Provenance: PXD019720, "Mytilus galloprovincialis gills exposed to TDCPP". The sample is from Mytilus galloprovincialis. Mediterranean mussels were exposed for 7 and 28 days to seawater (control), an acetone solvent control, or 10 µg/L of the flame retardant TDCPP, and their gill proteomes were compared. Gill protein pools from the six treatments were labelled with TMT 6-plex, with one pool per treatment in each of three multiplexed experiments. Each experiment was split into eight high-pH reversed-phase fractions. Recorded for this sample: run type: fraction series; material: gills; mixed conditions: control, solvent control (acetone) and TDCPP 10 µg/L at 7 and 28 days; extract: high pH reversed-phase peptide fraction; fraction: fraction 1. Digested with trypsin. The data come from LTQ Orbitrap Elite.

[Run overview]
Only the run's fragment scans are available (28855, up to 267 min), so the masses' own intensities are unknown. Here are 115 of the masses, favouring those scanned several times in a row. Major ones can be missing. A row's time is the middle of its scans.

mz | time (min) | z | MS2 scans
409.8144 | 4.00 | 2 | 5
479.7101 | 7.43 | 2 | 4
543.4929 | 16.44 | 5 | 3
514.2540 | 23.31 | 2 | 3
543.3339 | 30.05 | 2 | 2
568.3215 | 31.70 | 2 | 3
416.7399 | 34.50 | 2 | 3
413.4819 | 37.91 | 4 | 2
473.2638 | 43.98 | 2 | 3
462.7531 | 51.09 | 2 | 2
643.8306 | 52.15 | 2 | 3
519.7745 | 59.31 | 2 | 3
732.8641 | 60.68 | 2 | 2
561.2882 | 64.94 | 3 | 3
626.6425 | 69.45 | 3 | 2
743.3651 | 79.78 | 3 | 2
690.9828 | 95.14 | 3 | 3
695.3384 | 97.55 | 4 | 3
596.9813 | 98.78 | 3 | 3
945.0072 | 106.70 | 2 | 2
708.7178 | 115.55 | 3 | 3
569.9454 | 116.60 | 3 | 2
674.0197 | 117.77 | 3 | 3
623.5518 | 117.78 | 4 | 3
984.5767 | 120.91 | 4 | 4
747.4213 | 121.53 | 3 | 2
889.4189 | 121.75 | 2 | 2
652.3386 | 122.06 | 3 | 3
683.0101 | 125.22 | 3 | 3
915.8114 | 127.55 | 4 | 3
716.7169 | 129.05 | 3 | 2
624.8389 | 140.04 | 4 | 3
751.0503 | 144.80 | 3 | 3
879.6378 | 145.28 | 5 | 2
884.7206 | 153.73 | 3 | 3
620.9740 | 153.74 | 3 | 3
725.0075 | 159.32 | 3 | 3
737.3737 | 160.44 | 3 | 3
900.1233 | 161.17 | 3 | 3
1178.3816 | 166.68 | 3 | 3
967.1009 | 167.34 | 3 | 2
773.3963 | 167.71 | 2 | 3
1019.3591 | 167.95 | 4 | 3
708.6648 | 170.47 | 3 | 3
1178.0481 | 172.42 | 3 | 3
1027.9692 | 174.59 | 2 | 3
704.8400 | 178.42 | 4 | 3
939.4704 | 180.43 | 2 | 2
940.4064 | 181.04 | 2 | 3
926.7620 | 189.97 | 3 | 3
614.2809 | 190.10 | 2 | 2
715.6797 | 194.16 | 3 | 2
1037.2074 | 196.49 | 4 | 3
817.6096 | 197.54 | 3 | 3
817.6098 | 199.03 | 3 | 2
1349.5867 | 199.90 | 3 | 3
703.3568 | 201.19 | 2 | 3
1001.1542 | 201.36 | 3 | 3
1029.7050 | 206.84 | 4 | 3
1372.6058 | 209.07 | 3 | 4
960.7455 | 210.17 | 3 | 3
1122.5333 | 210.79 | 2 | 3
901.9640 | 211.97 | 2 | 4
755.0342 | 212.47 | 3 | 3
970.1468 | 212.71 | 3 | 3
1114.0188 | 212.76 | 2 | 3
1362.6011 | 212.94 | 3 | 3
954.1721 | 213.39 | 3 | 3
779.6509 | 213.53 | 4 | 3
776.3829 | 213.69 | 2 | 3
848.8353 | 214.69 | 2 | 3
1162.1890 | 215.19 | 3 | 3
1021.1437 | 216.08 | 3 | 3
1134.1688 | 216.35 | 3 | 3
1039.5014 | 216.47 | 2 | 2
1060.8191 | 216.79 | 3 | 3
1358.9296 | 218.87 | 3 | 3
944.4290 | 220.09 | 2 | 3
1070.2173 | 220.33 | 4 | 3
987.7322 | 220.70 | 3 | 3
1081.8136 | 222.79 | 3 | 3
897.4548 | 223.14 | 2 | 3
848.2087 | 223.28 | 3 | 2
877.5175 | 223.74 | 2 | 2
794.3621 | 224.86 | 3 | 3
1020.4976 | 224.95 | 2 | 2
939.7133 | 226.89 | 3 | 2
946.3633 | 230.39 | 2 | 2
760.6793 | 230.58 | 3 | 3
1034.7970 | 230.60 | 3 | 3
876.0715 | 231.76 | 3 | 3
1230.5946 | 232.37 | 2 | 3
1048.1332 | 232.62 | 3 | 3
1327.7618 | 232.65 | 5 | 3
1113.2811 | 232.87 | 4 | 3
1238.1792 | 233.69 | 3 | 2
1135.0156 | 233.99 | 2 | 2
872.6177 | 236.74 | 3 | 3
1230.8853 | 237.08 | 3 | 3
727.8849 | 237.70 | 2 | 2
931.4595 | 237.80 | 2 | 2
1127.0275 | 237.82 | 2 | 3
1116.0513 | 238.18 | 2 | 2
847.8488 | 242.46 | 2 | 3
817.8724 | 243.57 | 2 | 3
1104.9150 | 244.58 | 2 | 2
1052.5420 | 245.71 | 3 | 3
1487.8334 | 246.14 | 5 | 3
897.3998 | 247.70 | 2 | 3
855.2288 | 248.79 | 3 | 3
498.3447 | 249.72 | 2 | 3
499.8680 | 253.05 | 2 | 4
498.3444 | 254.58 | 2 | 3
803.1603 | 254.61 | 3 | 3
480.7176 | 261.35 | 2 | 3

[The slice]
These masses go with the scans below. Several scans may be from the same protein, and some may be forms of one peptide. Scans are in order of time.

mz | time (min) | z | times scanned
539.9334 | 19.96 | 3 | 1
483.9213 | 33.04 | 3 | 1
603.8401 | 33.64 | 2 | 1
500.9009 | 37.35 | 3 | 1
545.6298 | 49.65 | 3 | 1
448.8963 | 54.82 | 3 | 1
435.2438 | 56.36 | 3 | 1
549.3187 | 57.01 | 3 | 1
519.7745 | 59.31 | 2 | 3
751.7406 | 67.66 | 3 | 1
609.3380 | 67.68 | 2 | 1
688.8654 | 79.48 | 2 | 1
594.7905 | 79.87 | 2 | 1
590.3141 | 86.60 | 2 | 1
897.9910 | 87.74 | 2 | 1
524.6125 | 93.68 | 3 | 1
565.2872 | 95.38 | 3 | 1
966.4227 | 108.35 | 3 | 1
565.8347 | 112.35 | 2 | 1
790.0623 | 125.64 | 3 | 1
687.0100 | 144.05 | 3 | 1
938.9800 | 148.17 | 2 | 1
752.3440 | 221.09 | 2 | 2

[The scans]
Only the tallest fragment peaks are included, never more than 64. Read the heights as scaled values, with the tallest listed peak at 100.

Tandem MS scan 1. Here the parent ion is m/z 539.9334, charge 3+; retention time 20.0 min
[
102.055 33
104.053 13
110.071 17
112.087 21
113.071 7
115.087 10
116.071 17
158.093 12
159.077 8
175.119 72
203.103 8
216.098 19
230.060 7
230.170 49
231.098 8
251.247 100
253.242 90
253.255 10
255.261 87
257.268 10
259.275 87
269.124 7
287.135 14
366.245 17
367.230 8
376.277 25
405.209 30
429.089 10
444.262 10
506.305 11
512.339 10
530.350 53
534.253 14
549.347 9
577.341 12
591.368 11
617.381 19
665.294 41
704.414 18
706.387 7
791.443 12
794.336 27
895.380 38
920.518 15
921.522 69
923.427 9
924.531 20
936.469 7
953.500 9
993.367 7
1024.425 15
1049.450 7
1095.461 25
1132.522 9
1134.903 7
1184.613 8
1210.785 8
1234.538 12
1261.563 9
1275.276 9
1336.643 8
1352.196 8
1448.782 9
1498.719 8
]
Peptide matches: {"(tmt)-HRAETEMETER": "99%"}
From: Rootletin (MGAL_10B045041, A0A8B6DSH5)
Marked peaks: 175.12 y1; 405.21 y3; 534.25 y4; 665.29 y5; 794.34 y6; 895.38 y7; 1024.43 y8; 1095.46 y9; 367.23 b1; 953.50 b6; 158.09 y1-NH3; 287.14 y2-NH3; 1234.54 y10-NH3; 506.31 b2-NH3; 577.34 b3-NH3; 706.39 b4-NH3; 936.47 b6-NH3; 102.06 immonium E; 104.05 immonium M; 110.07 immonium H; 112.09 immonium R-NH3; 230.17 intact tag

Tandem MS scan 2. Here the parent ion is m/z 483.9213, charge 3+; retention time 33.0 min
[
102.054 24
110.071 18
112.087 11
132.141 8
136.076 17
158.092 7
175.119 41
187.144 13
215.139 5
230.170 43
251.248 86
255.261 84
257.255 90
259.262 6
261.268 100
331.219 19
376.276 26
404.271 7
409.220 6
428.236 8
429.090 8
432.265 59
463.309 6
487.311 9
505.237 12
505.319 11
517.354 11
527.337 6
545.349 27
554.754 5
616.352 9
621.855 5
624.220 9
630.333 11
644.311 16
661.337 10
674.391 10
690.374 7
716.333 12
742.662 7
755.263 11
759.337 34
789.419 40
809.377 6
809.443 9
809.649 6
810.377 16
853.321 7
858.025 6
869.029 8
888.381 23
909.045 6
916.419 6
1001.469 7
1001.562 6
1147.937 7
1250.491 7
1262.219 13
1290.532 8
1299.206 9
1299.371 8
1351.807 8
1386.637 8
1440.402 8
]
Peptide matches: {"(tmt)-TTLEDSENRR": "99%"}
From: Uncharacterized protein (MGAL_10B048308, A0A8B6EZ72)
Marked peaks: 175.12 y1; 661.34 y5; 331.22 b1; 432.27 b2; 545.35 b3; 674.39 b4; 789.42 b5; 158.09 y1-NH3; 428.24 y3-NH3; 644.31 y5-NH3; 759.34 y6-NH3; 888.38 y7-NH3; 1001.47 y8-NH3; 527.34 b3-H2O; 404.27 a2; 517.35 a3; 102.05 immonium E; 112.09 immonium R-NH3; 230.17 intact tag

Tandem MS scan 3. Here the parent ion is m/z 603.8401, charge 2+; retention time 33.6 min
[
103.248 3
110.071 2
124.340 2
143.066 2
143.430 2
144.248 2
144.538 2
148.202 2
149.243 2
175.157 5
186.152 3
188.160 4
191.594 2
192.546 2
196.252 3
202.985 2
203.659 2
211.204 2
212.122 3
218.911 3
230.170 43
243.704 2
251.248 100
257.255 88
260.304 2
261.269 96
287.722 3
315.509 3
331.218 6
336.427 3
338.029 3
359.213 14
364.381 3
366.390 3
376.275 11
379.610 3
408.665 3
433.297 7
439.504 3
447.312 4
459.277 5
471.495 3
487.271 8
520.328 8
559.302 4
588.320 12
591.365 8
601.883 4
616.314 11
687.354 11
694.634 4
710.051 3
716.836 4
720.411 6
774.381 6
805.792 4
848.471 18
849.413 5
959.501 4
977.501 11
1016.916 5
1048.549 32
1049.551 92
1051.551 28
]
Peptide matches: {"(tmt)-EQEASGK(tmt)": "99%"}
From: B3/B4 tRNA-binding domain-containing protein (MGAL_10B056785, A0A8B6ELQ2)
Marked peaks: 376.28 y1; 433.30 y2; 520.33 y3; 591.37 y4; 720.41 y5; 848.47 y6; 359.21 b1; 487.27 b2; 616.31 b3; 687.35 b4; 774.38 b5; 331.22 a1; 459.28 a2; 588.32 a3; 230.17 intact tag

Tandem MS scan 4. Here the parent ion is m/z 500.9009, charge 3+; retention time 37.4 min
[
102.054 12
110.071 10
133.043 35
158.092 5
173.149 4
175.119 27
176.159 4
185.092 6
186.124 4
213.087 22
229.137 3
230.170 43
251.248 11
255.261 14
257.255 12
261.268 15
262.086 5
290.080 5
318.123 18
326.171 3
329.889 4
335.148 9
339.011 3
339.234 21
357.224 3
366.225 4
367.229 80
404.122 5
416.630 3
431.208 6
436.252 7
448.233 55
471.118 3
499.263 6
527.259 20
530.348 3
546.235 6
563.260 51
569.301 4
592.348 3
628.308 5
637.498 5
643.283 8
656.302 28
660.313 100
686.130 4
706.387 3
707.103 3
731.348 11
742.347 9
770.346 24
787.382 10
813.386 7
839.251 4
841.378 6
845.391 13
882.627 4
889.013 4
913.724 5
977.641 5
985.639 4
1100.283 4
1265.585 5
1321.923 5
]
Peptide matches: {"(tmt)-HC(cam)ENAPDIC(cam)R": "99%"}
From: Uncharacterized protein (MGAL_10B087800, A0A8B6HRU8)
Marked peaks: 175.12 y1; 335.15 y2; 448.23 y3; 563.26 y4; 660.31 y5; 731.35 y6; 845.39 y7; 367.23 b1; 527.26 b2; 656.30 b3; 770.35 b4; 841.38 b5; 158.09 y1-NH3; 318.12 y2-NH3; 431.21 y3-NH3; 546.24 y4-NH3; 643.28 y5-NH3; 339.23 a1; 499.26 a2; 628.31 a3; 742.35 a4; 813.39 a5; 185.09 int(PD-CO); 213.09 int(PD); 262.09 int(C(cam)E-CO); 290.08 int(C(cam)E); 326.17 int(PDI); 404.12 int(C(cam)EN); 102.05 immonium E; 110.07 immonium H; 133.04 immonium C(cam); 230.17 intact tag

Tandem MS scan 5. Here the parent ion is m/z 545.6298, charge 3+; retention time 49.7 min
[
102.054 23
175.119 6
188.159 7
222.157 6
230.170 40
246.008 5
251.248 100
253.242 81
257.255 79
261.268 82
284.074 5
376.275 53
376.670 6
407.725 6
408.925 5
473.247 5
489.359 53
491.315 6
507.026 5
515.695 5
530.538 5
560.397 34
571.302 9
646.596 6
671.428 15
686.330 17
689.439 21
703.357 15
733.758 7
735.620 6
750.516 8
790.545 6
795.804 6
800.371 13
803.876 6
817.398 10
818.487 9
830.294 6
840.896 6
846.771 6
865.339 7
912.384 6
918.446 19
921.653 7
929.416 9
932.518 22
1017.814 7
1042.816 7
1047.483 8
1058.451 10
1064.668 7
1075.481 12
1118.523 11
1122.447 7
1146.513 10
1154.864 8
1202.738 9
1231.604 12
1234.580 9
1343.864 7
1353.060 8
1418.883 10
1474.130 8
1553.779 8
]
Peptide matches: {"(tmt)-RSDDNEEALK(tmt)": "99%"}
From: Adenylate kinase (MGAL_10B014075, A0A8B6GKD6)
Marked peaks: 376.28 y1; 489.36 y2; 560.40 y3; 689.44 y4; 818.49 y5; 932.52 y6; 703.36 b4; 817.40 b5; 1075.48 b7; 1146.51 b8; 671.43 y4-H2O; 1231.60 y9-H2O; 571.30 b3-NH3; 686.33 b4-NH3; 800.37 b5-NH3; 929.42 b6-NH3; 1058.45 b7-NH3; 1047.48 a7; 1118.52 a8; 102.05 immonium E; 230.17 intact tag

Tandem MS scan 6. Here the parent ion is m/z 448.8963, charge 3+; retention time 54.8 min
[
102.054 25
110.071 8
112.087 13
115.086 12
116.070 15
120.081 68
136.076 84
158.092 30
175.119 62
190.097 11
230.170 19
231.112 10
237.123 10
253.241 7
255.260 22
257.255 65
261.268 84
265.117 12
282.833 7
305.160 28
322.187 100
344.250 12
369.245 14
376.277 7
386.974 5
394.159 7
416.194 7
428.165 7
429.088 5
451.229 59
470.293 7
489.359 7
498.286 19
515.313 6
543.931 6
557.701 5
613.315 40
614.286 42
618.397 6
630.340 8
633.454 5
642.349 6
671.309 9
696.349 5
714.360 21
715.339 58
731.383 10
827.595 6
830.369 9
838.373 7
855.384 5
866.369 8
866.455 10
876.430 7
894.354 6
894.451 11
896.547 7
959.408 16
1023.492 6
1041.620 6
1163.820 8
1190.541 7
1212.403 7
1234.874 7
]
Peptide matches: {"(tmt)-REDTYEFR": "99%"}
From: Beta/gamma crystallin 'Greek key' domain-containing protein (MGAL_10B016810, A0A8B6BM26)
Marked peaks: 175.12 y1; 322.19 y2; 451.23 y3; 614.29 y4; 715.34 y5; 830.37 y6; 959.41 y7; 515.31 b2; 630.34 b3; 731.38 b4; 894.45 b5; 1023.49 b6; 158.09 y1-NH3; 305.16 y2-NH3; 498.29 b2-NH3; 613.32 b3-NH3; 714.36 b4-NH3; 866.46 a5; 237.12 int(TY-CO); 265.12 int(TY); 394.16 int(TYE); 102.05 immonium E; 112.09 immonium R-NH3; 120.08 immonium F; 136.08 immonium Y; 230.17 intact tag

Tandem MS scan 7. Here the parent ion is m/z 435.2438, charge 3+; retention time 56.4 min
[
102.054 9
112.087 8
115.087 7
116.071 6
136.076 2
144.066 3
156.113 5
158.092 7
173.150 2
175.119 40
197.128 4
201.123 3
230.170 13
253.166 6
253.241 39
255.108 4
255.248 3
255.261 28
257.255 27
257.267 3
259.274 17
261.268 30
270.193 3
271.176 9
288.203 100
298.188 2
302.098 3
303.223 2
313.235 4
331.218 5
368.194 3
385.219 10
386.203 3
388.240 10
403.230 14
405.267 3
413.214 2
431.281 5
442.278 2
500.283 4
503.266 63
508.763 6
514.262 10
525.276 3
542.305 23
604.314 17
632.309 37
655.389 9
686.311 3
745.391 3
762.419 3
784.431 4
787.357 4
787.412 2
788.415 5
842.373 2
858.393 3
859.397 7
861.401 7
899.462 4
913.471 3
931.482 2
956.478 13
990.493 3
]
Peptide matches: {"(tmt)-TGDEIRDIR": "99%"}
From: Rootletin (MGAL_10B045041, A0A8B6DSH5)
Marked peaks: 175.12 y1; 288.20 y2; 403.23 y3; 331.22 b1; 388.24 b2; 503.27 b3; 632.31 b4; 745.39 b5; 508.76 b7^2; 158.09 y1-NH3; 270.19 y2-H2O; 271.18 y2-NH3; 385.22 y3-H2O; 386.20 y3-NH3; 542.31 y4-NH3; 655.39 y5-NH3; 784.43 y6-NH3; 899.46 y7-NH3; 956.48 y8-NH3; 303.22 a1; 604.31 a4; 302.10 int(GDE); 514.26 int(DEIR); 102.05 immonium E; 112.09 immonium R-NH3; 230.17 intact tag

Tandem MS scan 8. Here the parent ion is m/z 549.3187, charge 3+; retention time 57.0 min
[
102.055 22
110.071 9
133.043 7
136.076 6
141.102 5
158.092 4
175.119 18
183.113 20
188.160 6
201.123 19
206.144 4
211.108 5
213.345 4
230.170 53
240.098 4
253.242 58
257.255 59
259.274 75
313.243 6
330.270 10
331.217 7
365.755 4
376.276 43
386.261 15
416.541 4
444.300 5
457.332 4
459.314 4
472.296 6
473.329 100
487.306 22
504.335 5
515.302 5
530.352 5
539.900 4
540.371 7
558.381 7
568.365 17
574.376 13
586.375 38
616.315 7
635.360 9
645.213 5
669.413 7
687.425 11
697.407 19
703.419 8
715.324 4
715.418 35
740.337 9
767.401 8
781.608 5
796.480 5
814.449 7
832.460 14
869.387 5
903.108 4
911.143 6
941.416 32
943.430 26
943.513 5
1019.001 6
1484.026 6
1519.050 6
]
Peptide matches: {"EVK(tmt)EVEETPK(tmt)": "99%"}
From: Uncharacterized protein (MGAL_10B044798, A0A8B6D1E0)
Marked peaks: 376.28 y1; 473.33 y2; 574.38 y3; 703.42 y4; 832.46 y5; 586.38 b3; 715.42 b4; 814.45 y5-H2O; 211.11 b2-H2O; 568.37 b3-H2O; 697.41 b4-H2O; 796.48 b5-H2O; 102.06 a1; 201.12 a2; 558.38 a3; 687.43 a4; 230.17 intact tag

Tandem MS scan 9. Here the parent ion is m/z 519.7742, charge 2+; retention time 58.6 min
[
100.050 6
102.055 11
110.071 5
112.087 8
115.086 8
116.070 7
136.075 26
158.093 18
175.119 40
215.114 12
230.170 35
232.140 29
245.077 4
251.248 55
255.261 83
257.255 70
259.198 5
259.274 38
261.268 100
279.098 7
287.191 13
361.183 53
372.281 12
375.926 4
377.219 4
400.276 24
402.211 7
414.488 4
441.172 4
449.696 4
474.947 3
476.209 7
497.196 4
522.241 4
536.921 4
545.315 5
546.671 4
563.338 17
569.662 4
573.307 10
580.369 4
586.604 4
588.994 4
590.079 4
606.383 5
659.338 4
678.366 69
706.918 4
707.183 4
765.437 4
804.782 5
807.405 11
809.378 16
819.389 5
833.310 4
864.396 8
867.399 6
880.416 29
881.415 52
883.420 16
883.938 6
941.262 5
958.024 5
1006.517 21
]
Peptide matches: {"(tmt)-GLYDEGR": "90%"}
From: a variant or close relative of Transglutaminase 1 (MGAL_10B017019, A0A8B6CK43)
Marked peaks: 175.12 y1; 232.14 y2; 361.18 y3; 476.21 y4; 287.19 b1; 400.28 b2; 563.34 b3; 678.37 b4; 807.41 b5; 158.09 y1-NH3; 215.11 y2-NH3; 259.20 a1; 372.28 a2; 102.06 immonium E; 112.09 immonium R-NH3; 136.08 immonium Y; 230.17 intact tag

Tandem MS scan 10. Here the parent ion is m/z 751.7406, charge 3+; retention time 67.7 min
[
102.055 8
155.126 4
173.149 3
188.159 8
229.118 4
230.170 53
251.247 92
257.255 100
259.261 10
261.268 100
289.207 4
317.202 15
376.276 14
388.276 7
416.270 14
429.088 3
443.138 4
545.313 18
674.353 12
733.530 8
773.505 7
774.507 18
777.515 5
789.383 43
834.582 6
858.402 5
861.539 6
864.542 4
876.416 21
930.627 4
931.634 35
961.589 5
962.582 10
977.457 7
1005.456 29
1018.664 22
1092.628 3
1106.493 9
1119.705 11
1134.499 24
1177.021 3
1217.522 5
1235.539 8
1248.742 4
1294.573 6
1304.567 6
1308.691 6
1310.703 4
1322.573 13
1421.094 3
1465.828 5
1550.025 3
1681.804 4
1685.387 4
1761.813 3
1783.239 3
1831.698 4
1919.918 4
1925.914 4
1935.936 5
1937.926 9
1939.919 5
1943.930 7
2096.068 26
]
Peptide matches: {"(tmt)-SVEEDSEETSPTK(tmt)K(tmt)": "99%"}
From: Uncharacterized protein (MGAL_10B044798, A0A8B6D1E0)
Marked peaks: 376.28 y1; 733.53 y2; 834.58 y3; 931.63 y4; 1018.66 y5; 1119.71 y6; 1248.74 y7; 317.20 b1; 416.27 b2; 545.31 b3; 674.35 b4; 789.38 b5; 876.42 b6; 1005.46 b7; 1134.50 b8; 1235.54 b9; 1322.57 b10; 858.40 b6-H2O; 1217.52 b9-H2O; 1304.57 b10-H2O; 289.21 a1; 388.28 a2; 977.46 a7; 102.06 immonium E; 230.17 intact tag

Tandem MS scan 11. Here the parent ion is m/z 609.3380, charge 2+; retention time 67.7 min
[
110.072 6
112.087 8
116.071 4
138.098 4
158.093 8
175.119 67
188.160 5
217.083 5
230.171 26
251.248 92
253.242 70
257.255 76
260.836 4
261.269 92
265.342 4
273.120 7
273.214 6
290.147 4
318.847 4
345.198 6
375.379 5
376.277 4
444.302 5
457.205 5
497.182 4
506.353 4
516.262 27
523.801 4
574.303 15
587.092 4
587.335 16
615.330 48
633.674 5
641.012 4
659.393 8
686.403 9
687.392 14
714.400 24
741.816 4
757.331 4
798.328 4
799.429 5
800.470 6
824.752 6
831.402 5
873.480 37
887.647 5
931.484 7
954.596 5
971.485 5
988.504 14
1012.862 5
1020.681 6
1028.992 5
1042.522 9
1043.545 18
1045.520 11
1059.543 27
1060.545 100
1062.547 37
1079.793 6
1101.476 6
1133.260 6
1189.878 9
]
Peptide matches: {"(tmt)-DGNVVITDR": "85%"}
From: Uncharacterized protein (MGAL_10B016429, A0A8B6CE69)
Marked peaks: 175.12 y1; 290.15 y2; 873.48 y8; 345.20 b1; 516.26 b3; 615.33 b4; 714.40 b5; 158.09 y1-NH3; 273.12 y2-NH3; 799.43 y7-NH3; 587.34 a4; 686.40 a5; 112.09 immonium R-NH3; 230.17 intact tag

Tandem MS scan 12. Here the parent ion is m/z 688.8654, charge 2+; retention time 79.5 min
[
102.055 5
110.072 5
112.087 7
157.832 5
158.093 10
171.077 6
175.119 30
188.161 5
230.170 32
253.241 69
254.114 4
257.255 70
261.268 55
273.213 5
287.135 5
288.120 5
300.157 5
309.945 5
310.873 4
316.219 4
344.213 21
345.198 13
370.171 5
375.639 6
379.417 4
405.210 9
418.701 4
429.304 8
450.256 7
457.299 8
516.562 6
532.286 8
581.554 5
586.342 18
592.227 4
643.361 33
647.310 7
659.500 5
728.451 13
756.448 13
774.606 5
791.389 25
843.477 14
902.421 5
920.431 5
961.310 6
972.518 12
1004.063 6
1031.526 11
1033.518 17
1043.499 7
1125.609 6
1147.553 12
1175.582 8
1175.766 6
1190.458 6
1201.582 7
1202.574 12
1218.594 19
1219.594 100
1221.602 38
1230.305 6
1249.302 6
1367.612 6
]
Peptide matches: {"(tmt)-NIEGISETER": "99%"}
From: Uncharacterized protein (MGAL_10B021508, A0A8B6D086)
Marked peaks: 175.12 y1; 405.21 y3; 791.39 y7; 920.43 y8; 1033.52 y9; 344.21 b1; 457.30 b2; 586.34 b3; 643.36 b4; 756.45 b5; 843.48 b6; 972.52 b7; 158.09 y1-NH3; 287.14 y2-NH3; 902.42 y8-H2O; 316.22 a1; 429.30 a2; 728.45 a5; 300.16 int(IEG); 102.06 immonium E; 112.09 immonium R-NH3; 230.17 intact tag

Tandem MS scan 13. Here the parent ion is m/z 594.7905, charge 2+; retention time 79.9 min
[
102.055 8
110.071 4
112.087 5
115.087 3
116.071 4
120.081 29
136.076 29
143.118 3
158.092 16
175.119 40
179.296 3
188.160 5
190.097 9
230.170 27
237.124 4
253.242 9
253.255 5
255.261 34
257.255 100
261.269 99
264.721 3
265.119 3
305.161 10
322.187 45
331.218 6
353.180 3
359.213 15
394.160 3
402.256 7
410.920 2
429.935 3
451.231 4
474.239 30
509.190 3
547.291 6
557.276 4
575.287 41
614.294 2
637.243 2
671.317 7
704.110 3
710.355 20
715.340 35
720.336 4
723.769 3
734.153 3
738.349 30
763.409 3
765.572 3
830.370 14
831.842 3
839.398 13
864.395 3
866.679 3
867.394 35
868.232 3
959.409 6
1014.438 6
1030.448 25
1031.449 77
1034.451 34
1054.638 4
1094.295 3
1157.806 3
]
Relative to scan 6, the neutral mass is about 156.10 Da lighter. Shared peaks include that scan's y1, y2, y3, y4, y5 and y6. Shifted by that mass: scan 6's b2 to 359.21 (b1 here), b3 to 474.24 (b2 here), b4 to 575.29 (b3 here), b5 to 738.35 (b4 here), b6 to 867.39 (b5 here).
Peptide matches: {"(tmt)-EDTYEFR": "99%"}
From: Beta/gamma crystallin 'Greek key' domain-containing protein (MGAL_10B016810, A0A8B6BM26)
Marked peaks: 175.12 y1; 322.19 y2; 451.23 y3; 614.29 y4; 715.34 y5; 830.37 y6; 359.21 b1; 474.24 b2; 575.29 b3; 738.35 b4; 867.39 b5; 158.09 y1-NH3; 305.16 y2-NH3; 557.28 b3-H2O; 720.34 b4-H2O; 331.22 a1; 547.29 a3; 710.36 a4; 839.40 a5; 237.12 int(TY-CO); 265.12 int(TY); 394.16 int(TYE); 509.19 int(DTYE); 102.06 immonium E; 112.09 immonium R-NH3; 120.08 immonium F; 136.08 immonium Y; 230.17 intact tag

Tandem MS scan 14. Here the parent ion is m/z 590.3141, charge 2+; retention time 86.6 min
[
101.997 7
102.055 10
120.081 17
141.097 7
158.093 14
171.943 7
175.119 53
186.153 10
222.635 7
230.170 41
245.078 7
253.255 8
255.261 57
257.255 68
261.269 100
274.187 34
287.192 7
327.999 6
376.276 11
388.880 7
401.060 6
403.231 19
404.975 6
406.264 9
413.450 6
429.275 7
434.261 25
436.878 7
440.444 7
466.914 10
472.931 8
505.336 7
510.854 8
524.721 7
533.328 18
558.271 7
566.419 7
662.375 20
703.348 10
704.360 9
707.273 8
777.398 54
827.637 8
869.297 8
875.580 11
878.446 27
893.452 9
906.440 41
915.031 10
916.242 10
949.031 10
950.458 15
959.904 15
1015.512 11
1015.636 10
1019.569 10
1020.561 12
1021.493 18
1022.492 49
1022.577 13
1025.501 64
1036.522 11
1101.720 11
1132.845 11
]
Peptide matches: {"(tmt)-GFVEDEVR": "99%"}
From: Fibroblast growth factor receptor 3 (MGAL_10B028953, A0A8B6FU67)
Marked peaks: 175.12 y1; 274.19 y2; 403.23 y3; 287.19 b1; 434.26 b2; 533.33 b3; 662.38 b4; 777.40 b5; 906.44 b6; 158.09 y1-NH3; 406.26 a2; 505.34 a3; 878.45 a6; 102.06 immonium E; 120.08 immonium F; 230.17 intact tag

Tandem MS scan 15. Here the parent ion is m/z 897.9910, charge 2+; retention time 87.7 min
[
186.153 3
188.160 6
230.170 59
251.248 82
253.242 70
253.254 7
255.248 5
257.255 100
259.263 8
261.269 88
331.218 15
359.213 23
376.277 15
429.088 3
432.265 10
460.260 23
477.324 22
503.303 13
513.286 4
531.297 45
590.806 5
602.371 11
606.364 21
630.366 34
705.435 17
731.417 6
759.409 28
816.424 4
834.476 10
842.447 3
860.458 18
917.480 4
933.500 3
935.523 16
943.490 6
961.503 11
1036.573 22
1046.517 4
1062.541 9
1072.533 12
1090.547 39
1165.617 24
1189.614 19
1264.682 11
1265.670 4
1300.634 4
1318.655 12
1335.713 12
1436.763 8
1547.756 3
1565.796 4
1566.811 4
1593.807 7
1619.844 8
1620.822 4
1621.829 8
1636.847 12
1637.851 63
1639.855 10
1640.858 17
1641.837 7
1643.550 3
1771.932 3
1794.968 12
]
Peptide matches: {"(tmt)-ETAVETTEVETK(tmt)": "99%"}
From: Uncharacterized protein (MGAL_10B044798, A0A8B6D1E0)
Marked peaks: 376.28 y1; 477.32 y2; 606.36 y3; 705.44 y4; 834.48 y5; 935.52 y6; 1036.57 y7; 1165.62 y8; 1264.68 y9; 1335.71 y10; 1436.76 y11; 359.21 b1; 460.26 b2; 531.30 b3; 630.37 b4; 759.41 b5; 860.46 b6; 961.50 b7; 1090.55 b8; 1189.61 b9; 1318.66 b10; 513.29 b3-H2O; 842.45 b6-H2O; 943.49 b7-H2O; 1072.53 b8-H2O; 331.22 a1; 432.27 a2; 503.30 a3; 602.37 a4; 731.42 a5; 1794.97 p; 230.17 intact tag

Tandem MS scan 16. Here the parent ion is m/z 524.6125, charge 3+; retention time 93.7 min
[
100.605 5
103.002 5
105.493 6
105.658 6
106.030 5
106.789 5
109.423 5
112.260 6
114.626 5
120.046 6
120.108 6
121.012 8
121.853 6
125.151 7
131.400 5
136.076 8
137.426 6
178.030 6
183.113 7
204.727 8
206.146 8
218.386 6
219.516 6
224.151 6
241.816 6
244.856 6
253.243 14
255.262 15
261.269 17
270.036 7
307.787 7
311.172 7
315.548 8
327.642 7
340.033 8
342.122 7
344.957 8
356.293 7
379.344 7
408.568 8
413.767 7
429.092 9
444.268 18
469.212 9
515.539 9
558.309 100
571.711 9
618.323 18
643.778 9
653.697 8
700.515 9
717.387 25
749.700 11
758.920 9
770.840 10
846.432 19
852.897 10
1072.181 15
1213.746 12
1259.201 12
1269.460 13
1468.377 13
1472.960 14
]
Peptide matches: {"(tmt)-DVNPAEVEQVSR": "90%"}
From: Dynein intermediate chain 2, axonemal (MGAL_10B003073, A0A8B6HJV7)
Marked peaks: 618.32 y5; 717.39 y6; 846.43 y7; 444.27 b2; 558.31 b3; 311.17 int(VNP)

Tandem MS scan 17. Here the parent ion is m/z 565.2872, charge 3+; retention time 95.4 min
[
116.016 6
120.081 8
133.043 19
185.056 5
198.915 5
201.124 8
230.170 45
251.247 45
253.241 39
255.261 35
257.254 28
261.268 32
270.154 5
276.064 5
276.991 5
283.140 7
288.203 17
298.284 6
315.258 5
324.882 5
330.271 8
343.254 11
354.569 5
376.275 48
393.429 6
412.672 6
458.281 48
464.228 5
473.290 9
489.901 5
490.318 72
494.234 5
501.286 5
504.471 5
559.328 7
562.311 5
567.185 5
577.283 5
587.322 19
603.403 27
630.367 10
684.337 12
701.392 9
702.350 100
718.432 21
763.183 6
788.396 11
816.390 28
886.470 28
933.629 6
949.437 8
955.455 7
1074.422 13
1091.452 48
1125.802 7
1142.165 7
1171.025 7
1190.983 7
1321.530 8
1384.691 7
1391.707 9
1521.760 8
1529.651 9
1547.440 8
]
Peptide matches: {"(tmt)-LDEDNC(cam)DLNK(tmt)": "99%"}
From: Rootletin (MGAL_10B045041, A0A8B6DSH5)
Marked peaks: 376.28 y1; 490.32 y2; 603.40 y3; 718.43 y4; 343.25 b1; 458.28 b2; 587.32 b3; 702.35 b4; 816.39 b5; 1091.45 b7; 473.29 y2-NH3; 684.34 b4-H2O; 1074.42 b7-NH3; 315.26 a1; 559.33 a3; 788.40 a5; 276.06 int(C(cam)D); 133.04 immonium C(cam); 230.17 intact tag

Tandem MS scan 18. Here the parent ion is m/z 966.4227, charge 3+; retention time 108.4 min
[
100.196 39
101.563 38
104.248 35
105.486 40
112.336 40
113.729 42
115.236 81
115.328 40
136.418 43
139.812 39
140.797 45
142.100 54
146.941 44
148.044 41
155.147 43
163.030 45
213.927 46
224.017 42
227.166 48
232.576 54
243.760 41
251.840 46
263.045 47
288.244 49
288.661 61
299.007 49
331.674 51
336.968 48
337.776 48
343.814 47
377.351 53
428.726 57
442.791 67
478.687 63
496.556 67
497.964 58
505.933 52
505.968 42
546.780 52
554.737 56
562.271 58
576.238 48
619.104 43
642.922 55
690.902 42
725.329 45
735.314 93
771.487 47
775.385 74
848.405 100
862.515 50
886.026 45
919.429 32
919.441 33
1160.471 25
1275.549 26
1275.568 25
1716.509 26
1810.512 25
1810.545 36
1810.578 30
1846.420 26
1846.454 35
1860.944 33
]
Peptide matches: {"(tmt)-C(cam)ETDIATEC(cam)QANPC(cam)QN(deam)GGVC(cam)LNR": "60%"}
From: Uncharacterized protein (MGAL_10B087800, A0A8B6HRU8), if the peptide is right
Marked peaks: 562.27 y4; 775.39 y7; 1275.55 y11; 735.31 b4; 848.41 b5; 919.44 b6

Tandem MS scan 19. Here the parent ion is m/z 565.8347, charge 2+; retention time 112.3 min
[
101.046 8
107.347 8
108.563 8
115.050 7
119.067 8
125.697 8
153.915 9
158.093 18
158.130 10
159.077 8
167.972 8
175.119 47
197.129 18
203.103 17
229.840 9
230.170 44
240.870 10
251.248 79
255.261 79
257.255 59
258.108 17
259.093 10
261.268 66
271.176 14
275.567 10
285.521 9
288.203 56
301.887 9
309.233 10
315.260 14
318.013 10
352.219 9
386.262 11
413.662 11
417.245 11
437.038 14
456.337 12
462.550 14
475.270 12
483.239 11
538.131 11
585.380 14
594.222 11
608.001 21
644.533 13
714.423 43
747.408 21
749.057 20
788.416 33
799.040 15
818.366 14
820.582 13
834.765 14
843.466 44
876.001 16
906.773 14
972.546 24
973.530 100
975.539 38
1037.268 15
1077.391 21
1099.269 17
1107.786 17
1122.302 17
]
Peptide matches: {"(tmt)-ILEEELR": "85%"}
From: Phosphodiesterase (MGAL_10B066644, A0A8B6CKF2)
Marked peaks: 175.12 y1; 288.20 y2; 417.25 y3; 788.42 y6; 456.34 b2; 585.38 b3; 714.42 b4; 843.47 b5; 158.09 y1-NH3; 271.18 y2-NH3; 315.26 a1; 230.17 intact tag

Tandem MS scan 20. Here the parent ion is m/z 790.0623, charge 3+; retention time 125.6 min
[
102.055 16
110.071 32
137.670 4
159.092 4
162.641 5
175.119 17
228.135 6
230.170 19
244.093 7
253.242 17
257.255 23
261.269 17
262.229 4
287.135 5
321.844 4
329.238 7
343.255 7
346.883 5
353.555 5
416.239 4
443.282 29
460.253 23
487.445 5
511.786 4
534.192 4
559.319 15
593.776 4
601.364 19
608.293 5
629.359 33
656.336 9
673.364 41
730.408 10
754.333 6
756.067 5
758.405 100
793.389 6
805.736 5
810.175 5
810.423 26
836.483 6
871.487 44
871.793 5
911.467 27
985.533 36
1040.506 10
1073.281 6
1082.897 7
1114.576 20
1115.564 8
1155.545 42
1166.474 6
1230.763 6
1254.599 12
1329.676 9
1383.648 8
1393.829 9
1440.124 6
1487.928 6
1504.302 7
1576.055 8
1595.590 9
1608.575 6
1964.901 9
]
Peptide matches: {"(tmt)-VNWELNEVDETHNVGVER": "99%"}
From: Transglutaminase 1 (MGAL_10B017019, A0A8B6CK43)
Marked peaks: 175.12 y1; 460.25 y4; 559.32 y5; 673.36 y6; 810.42 y7; 911.47 y8; 1040.51 y9; 1155.55 y10; 1254.60 y11; 1383.65 y12; 329.24 b1; 443.28 b2; 629.36 b3; 758.41 b4; 871.49 b5; 985.53 b6; 1114.58 b7; 287.14 y2-NH3; 656.34 y6-NH3; 793.39 y7-NH3; 601.36 a3; 730.41 a4; 228.14 int(LN); 244.09 int(NE); 102.06 immonium E; 110.07 immonium H; 159.09 immonium W; 230.17 intact tag

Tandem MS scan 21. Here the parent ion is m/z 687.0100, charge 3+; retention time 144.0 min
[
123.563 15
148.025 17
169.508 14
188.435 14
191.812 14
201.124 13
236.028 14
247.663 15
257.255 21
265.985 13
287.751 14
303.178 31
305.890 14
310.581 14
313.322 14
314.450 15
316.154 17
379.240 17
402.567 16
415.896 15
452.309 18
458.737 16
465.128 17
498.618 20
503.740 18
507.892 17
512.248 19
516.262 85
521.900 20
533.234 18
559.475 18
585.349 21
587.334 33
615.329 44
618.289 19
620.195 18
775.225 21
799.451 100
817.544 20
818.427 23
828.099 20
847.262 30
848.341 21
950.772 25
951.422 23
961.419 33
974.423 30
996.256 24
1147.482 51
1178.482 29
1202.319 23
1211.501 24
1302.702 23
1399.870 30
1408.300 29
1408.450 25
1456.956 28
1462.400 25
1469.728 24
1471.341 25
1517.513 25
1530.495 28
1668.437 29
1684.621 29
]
Peptide matches: {"(tmt)-GDNVALIGEIDDEADQR": "95%"}
From: U6 snRNA-associated Sm-like protein LSm8 (LSM8, A0A8B6DZU9)
Marked peaks: 303.18 y2; 618.29 y5; 848.34 y7; 961.42 y8; 1147.48 y10; 516.26 b3; 615.33 b4; 799.45 b6; 587.33 a4

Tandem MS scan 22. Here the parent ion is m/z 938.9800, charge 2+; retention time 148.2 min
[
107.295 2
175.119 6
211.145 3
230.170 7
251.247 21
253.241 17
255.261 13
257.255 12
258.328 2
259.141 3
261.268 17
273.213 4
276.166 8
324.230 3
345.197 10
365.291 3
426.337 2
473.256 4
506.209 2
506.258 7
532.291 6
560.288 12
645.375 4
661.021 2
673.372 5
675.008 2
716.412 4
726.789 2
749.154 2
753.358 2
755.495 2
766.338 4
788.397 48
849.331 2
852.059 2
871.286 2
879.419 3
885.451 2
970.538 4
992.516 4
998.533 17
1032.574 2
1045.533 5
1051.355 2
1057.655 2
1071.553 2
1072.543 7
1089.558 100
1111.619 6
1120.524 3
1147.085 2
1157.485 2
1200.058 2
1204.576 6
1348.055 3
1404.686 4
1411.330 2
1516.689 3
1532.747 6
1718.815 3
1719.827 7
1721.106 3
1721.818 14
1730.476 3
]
Peptide matches: {"(tmt)-DQSLDPLIMETETR": "99%"}
From: Rootletin (MGAL_10B045041, A0A8B6DSH5)
Marked peaks: 175.12 y1; 276.17 y2; 506.26 y4; 766.34 y6; 879.42 y7; 992.52 y8; 1089.56 y9; 1204.58 y10; 1404.69 y12; 1532.75 y13; 345.20 b1; 473.26 b2; 560.29 b3; 673.37 b4; 788.40 b5; 885.45 b6; 998.53 b7; 1111.62 b8; 259.14 y2-NH3; 1071.55 y9-H2O; 1072.54 y9-NH3; 532.29 a3; 645.38 a4; 970.54 a7; 211.15 int(PL); 324.23 int(PLI); 230.17 intact tag

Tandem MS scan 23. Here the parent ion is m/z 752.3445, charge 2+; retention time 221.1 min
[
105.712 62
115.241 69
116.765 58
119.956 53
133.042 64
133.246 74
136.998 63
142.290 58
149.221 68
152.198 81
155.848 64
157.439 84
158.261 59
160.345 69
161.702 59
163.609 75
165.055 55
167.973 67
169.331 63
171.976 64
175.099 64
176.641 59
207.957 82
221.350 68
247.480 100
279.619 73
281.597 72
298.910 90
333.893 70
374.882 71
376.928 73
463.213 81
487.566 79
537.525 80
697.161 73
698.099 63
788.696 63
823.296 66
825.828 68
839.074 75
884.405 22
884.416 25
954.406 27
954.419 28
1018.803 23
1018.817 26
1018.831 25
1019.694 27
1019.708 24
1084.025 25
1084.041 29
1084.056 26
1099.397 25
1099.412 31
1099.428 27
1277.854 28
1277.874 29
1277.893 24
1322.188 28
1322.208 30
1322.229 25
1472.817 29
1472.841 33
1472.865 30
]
Peptide matches: no reliable match

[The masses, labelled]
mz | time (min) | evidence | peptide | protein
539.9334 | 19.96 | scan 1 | (tmt)-HRAETEMETER | Rootletin (A0A8B6DSH5)
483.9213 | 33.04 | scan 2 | (tmt)-TTLEDSENRR | Uncharacterized protein (A0A8B6EZ72)
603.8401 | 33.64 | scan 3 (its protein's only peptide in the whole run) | (tmt)-EQEASGK(tmt) | B3/B4 tRNA-binding domain-containing protein (A0A8B6ELQ2) (rests on one peptide)
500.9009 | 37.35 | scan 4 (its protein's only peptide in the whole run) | (tmt)-HC(cam)ENAPDIC(cam)R | Uncharacterized protein (A0A8B6HRU8) (rests on one peptide)
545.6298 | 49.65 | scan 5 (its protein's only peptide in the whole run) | (tmt)-RSDDNEEALK(tmt) | Adenylate kinase (A0A8B6GKD6) (rests on one peptide)
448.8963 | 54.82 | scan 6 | (tmt)-REDTYEFR | Beta/gamma crystallin 'Greek key' domain-containing protein (A0A8B6BM26)
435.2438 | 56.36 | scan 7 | (tmt)-TGDEIRDIR | Rootletin (A0A8B6DSH5)
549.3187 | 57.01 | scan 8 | EVK(tmt)EVEETPK(tmt) | Uncharacterized protein (A0A8B6D1E0)
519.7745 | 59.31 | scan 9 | (tmt)-GLYDEGR | a variant or close relative of Transglutaminase 1 (A0A8B6CK43)
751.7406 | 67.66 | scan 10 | (tmt)-SVEEDSEETSPTK(tmt)K(tmt) | Uncharacterized protein (A0A8B6D1E0)
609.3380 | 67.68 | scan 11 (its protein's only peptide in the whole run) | (tmt)-DGNVVITDR | Uncharacterized protein (A0A8B6CE69) (rests on one peptide)
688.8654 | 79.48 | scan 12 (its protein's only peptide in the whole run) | (tmt)-NIEGISETER | Uncharacterized protein (A0A8B6D086) (rests on one peptide)
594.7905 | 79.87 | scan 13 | (tmt)-EDTYEFR | Beta/gamma crystallin 'Greek key' domain-containing protein (A0A8B6BM26)
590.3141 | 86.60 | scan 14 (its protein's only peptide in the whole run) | (tmt)-GFVEDEVR | Fibroblast growth factor receptor 3 (A0A8B6FU67) (rests on one peptide)
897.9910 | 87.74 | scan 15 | (tmt)-ETAVETTEVETK(tmt) | Uncharacterized protein (A0A8B6D1E0)
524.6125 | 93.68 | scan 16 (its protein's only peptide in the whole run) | (tmt)-DVNPAEVEQVSR | Dynein intermediate chain 2, axonemal (A0A8B6HJV7) (rests on one peptide)
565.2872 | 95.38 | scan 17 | (tmt)-LDEDNC(cam)DLNK(tmt) | Rootletin (A0A8B6DSH5)
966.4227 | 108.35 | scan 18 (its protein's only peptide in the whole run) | (tmt)-C(cam)ETDIATEC(cam)QANPC(cam)QN(deam)GGVC(cam)LNR (uncertain) | Uncharacterized protein (A0A8B6HRU8), if the peptide is right (rests on one peptide)
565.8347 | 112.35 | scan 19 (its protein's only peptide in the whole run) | (tmt)-ILEEELR | Phosphodiesterase (A0A8B6CKF2) (rests on one peptide)
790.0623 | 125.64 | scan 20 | (tmt)-VNWELNEVDETHNVGVER | Transglutaminase 1 (A0A8B6CK43)
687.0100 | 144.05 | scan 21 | (tmt)-GDNVALIGEIDDEADQR | LSM8
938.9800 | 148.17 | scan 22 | (tmt)-DQSLDPLIMETETR | Rootletin (A0A8B6DSH5)
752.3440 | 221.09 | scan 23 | unknown | -

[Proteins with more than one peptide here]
- Scans 1, 7, 17 and 22: 4 peptides of Rootletin (MGAL_10B045041, A0A8B6DSH5). These scans cover residues 13-22, 49-59, 113-121 and 134-147 of its 201 residues.
- Scans 6 and 13: 2 peptides of Beta/gamma crystallin 'Greek key' domain-containing protein (MGAL_10B016810, A0A8B6BM26). These scans cover residues 246-253 of its 372 residues.
- Scans 8, 10 and 15: 3 peptides of Uncharacterized protein (MGAL_10B044798, A0A8B6D1E0). These scans cover residues 6-17, 21-30 and 77-90 of its 112 residues.
- Scans 9 and 20: 2 peptides of Transglutaminase 1 (MGAL_10B017019, A0A8B6CK43) or of its close relatives.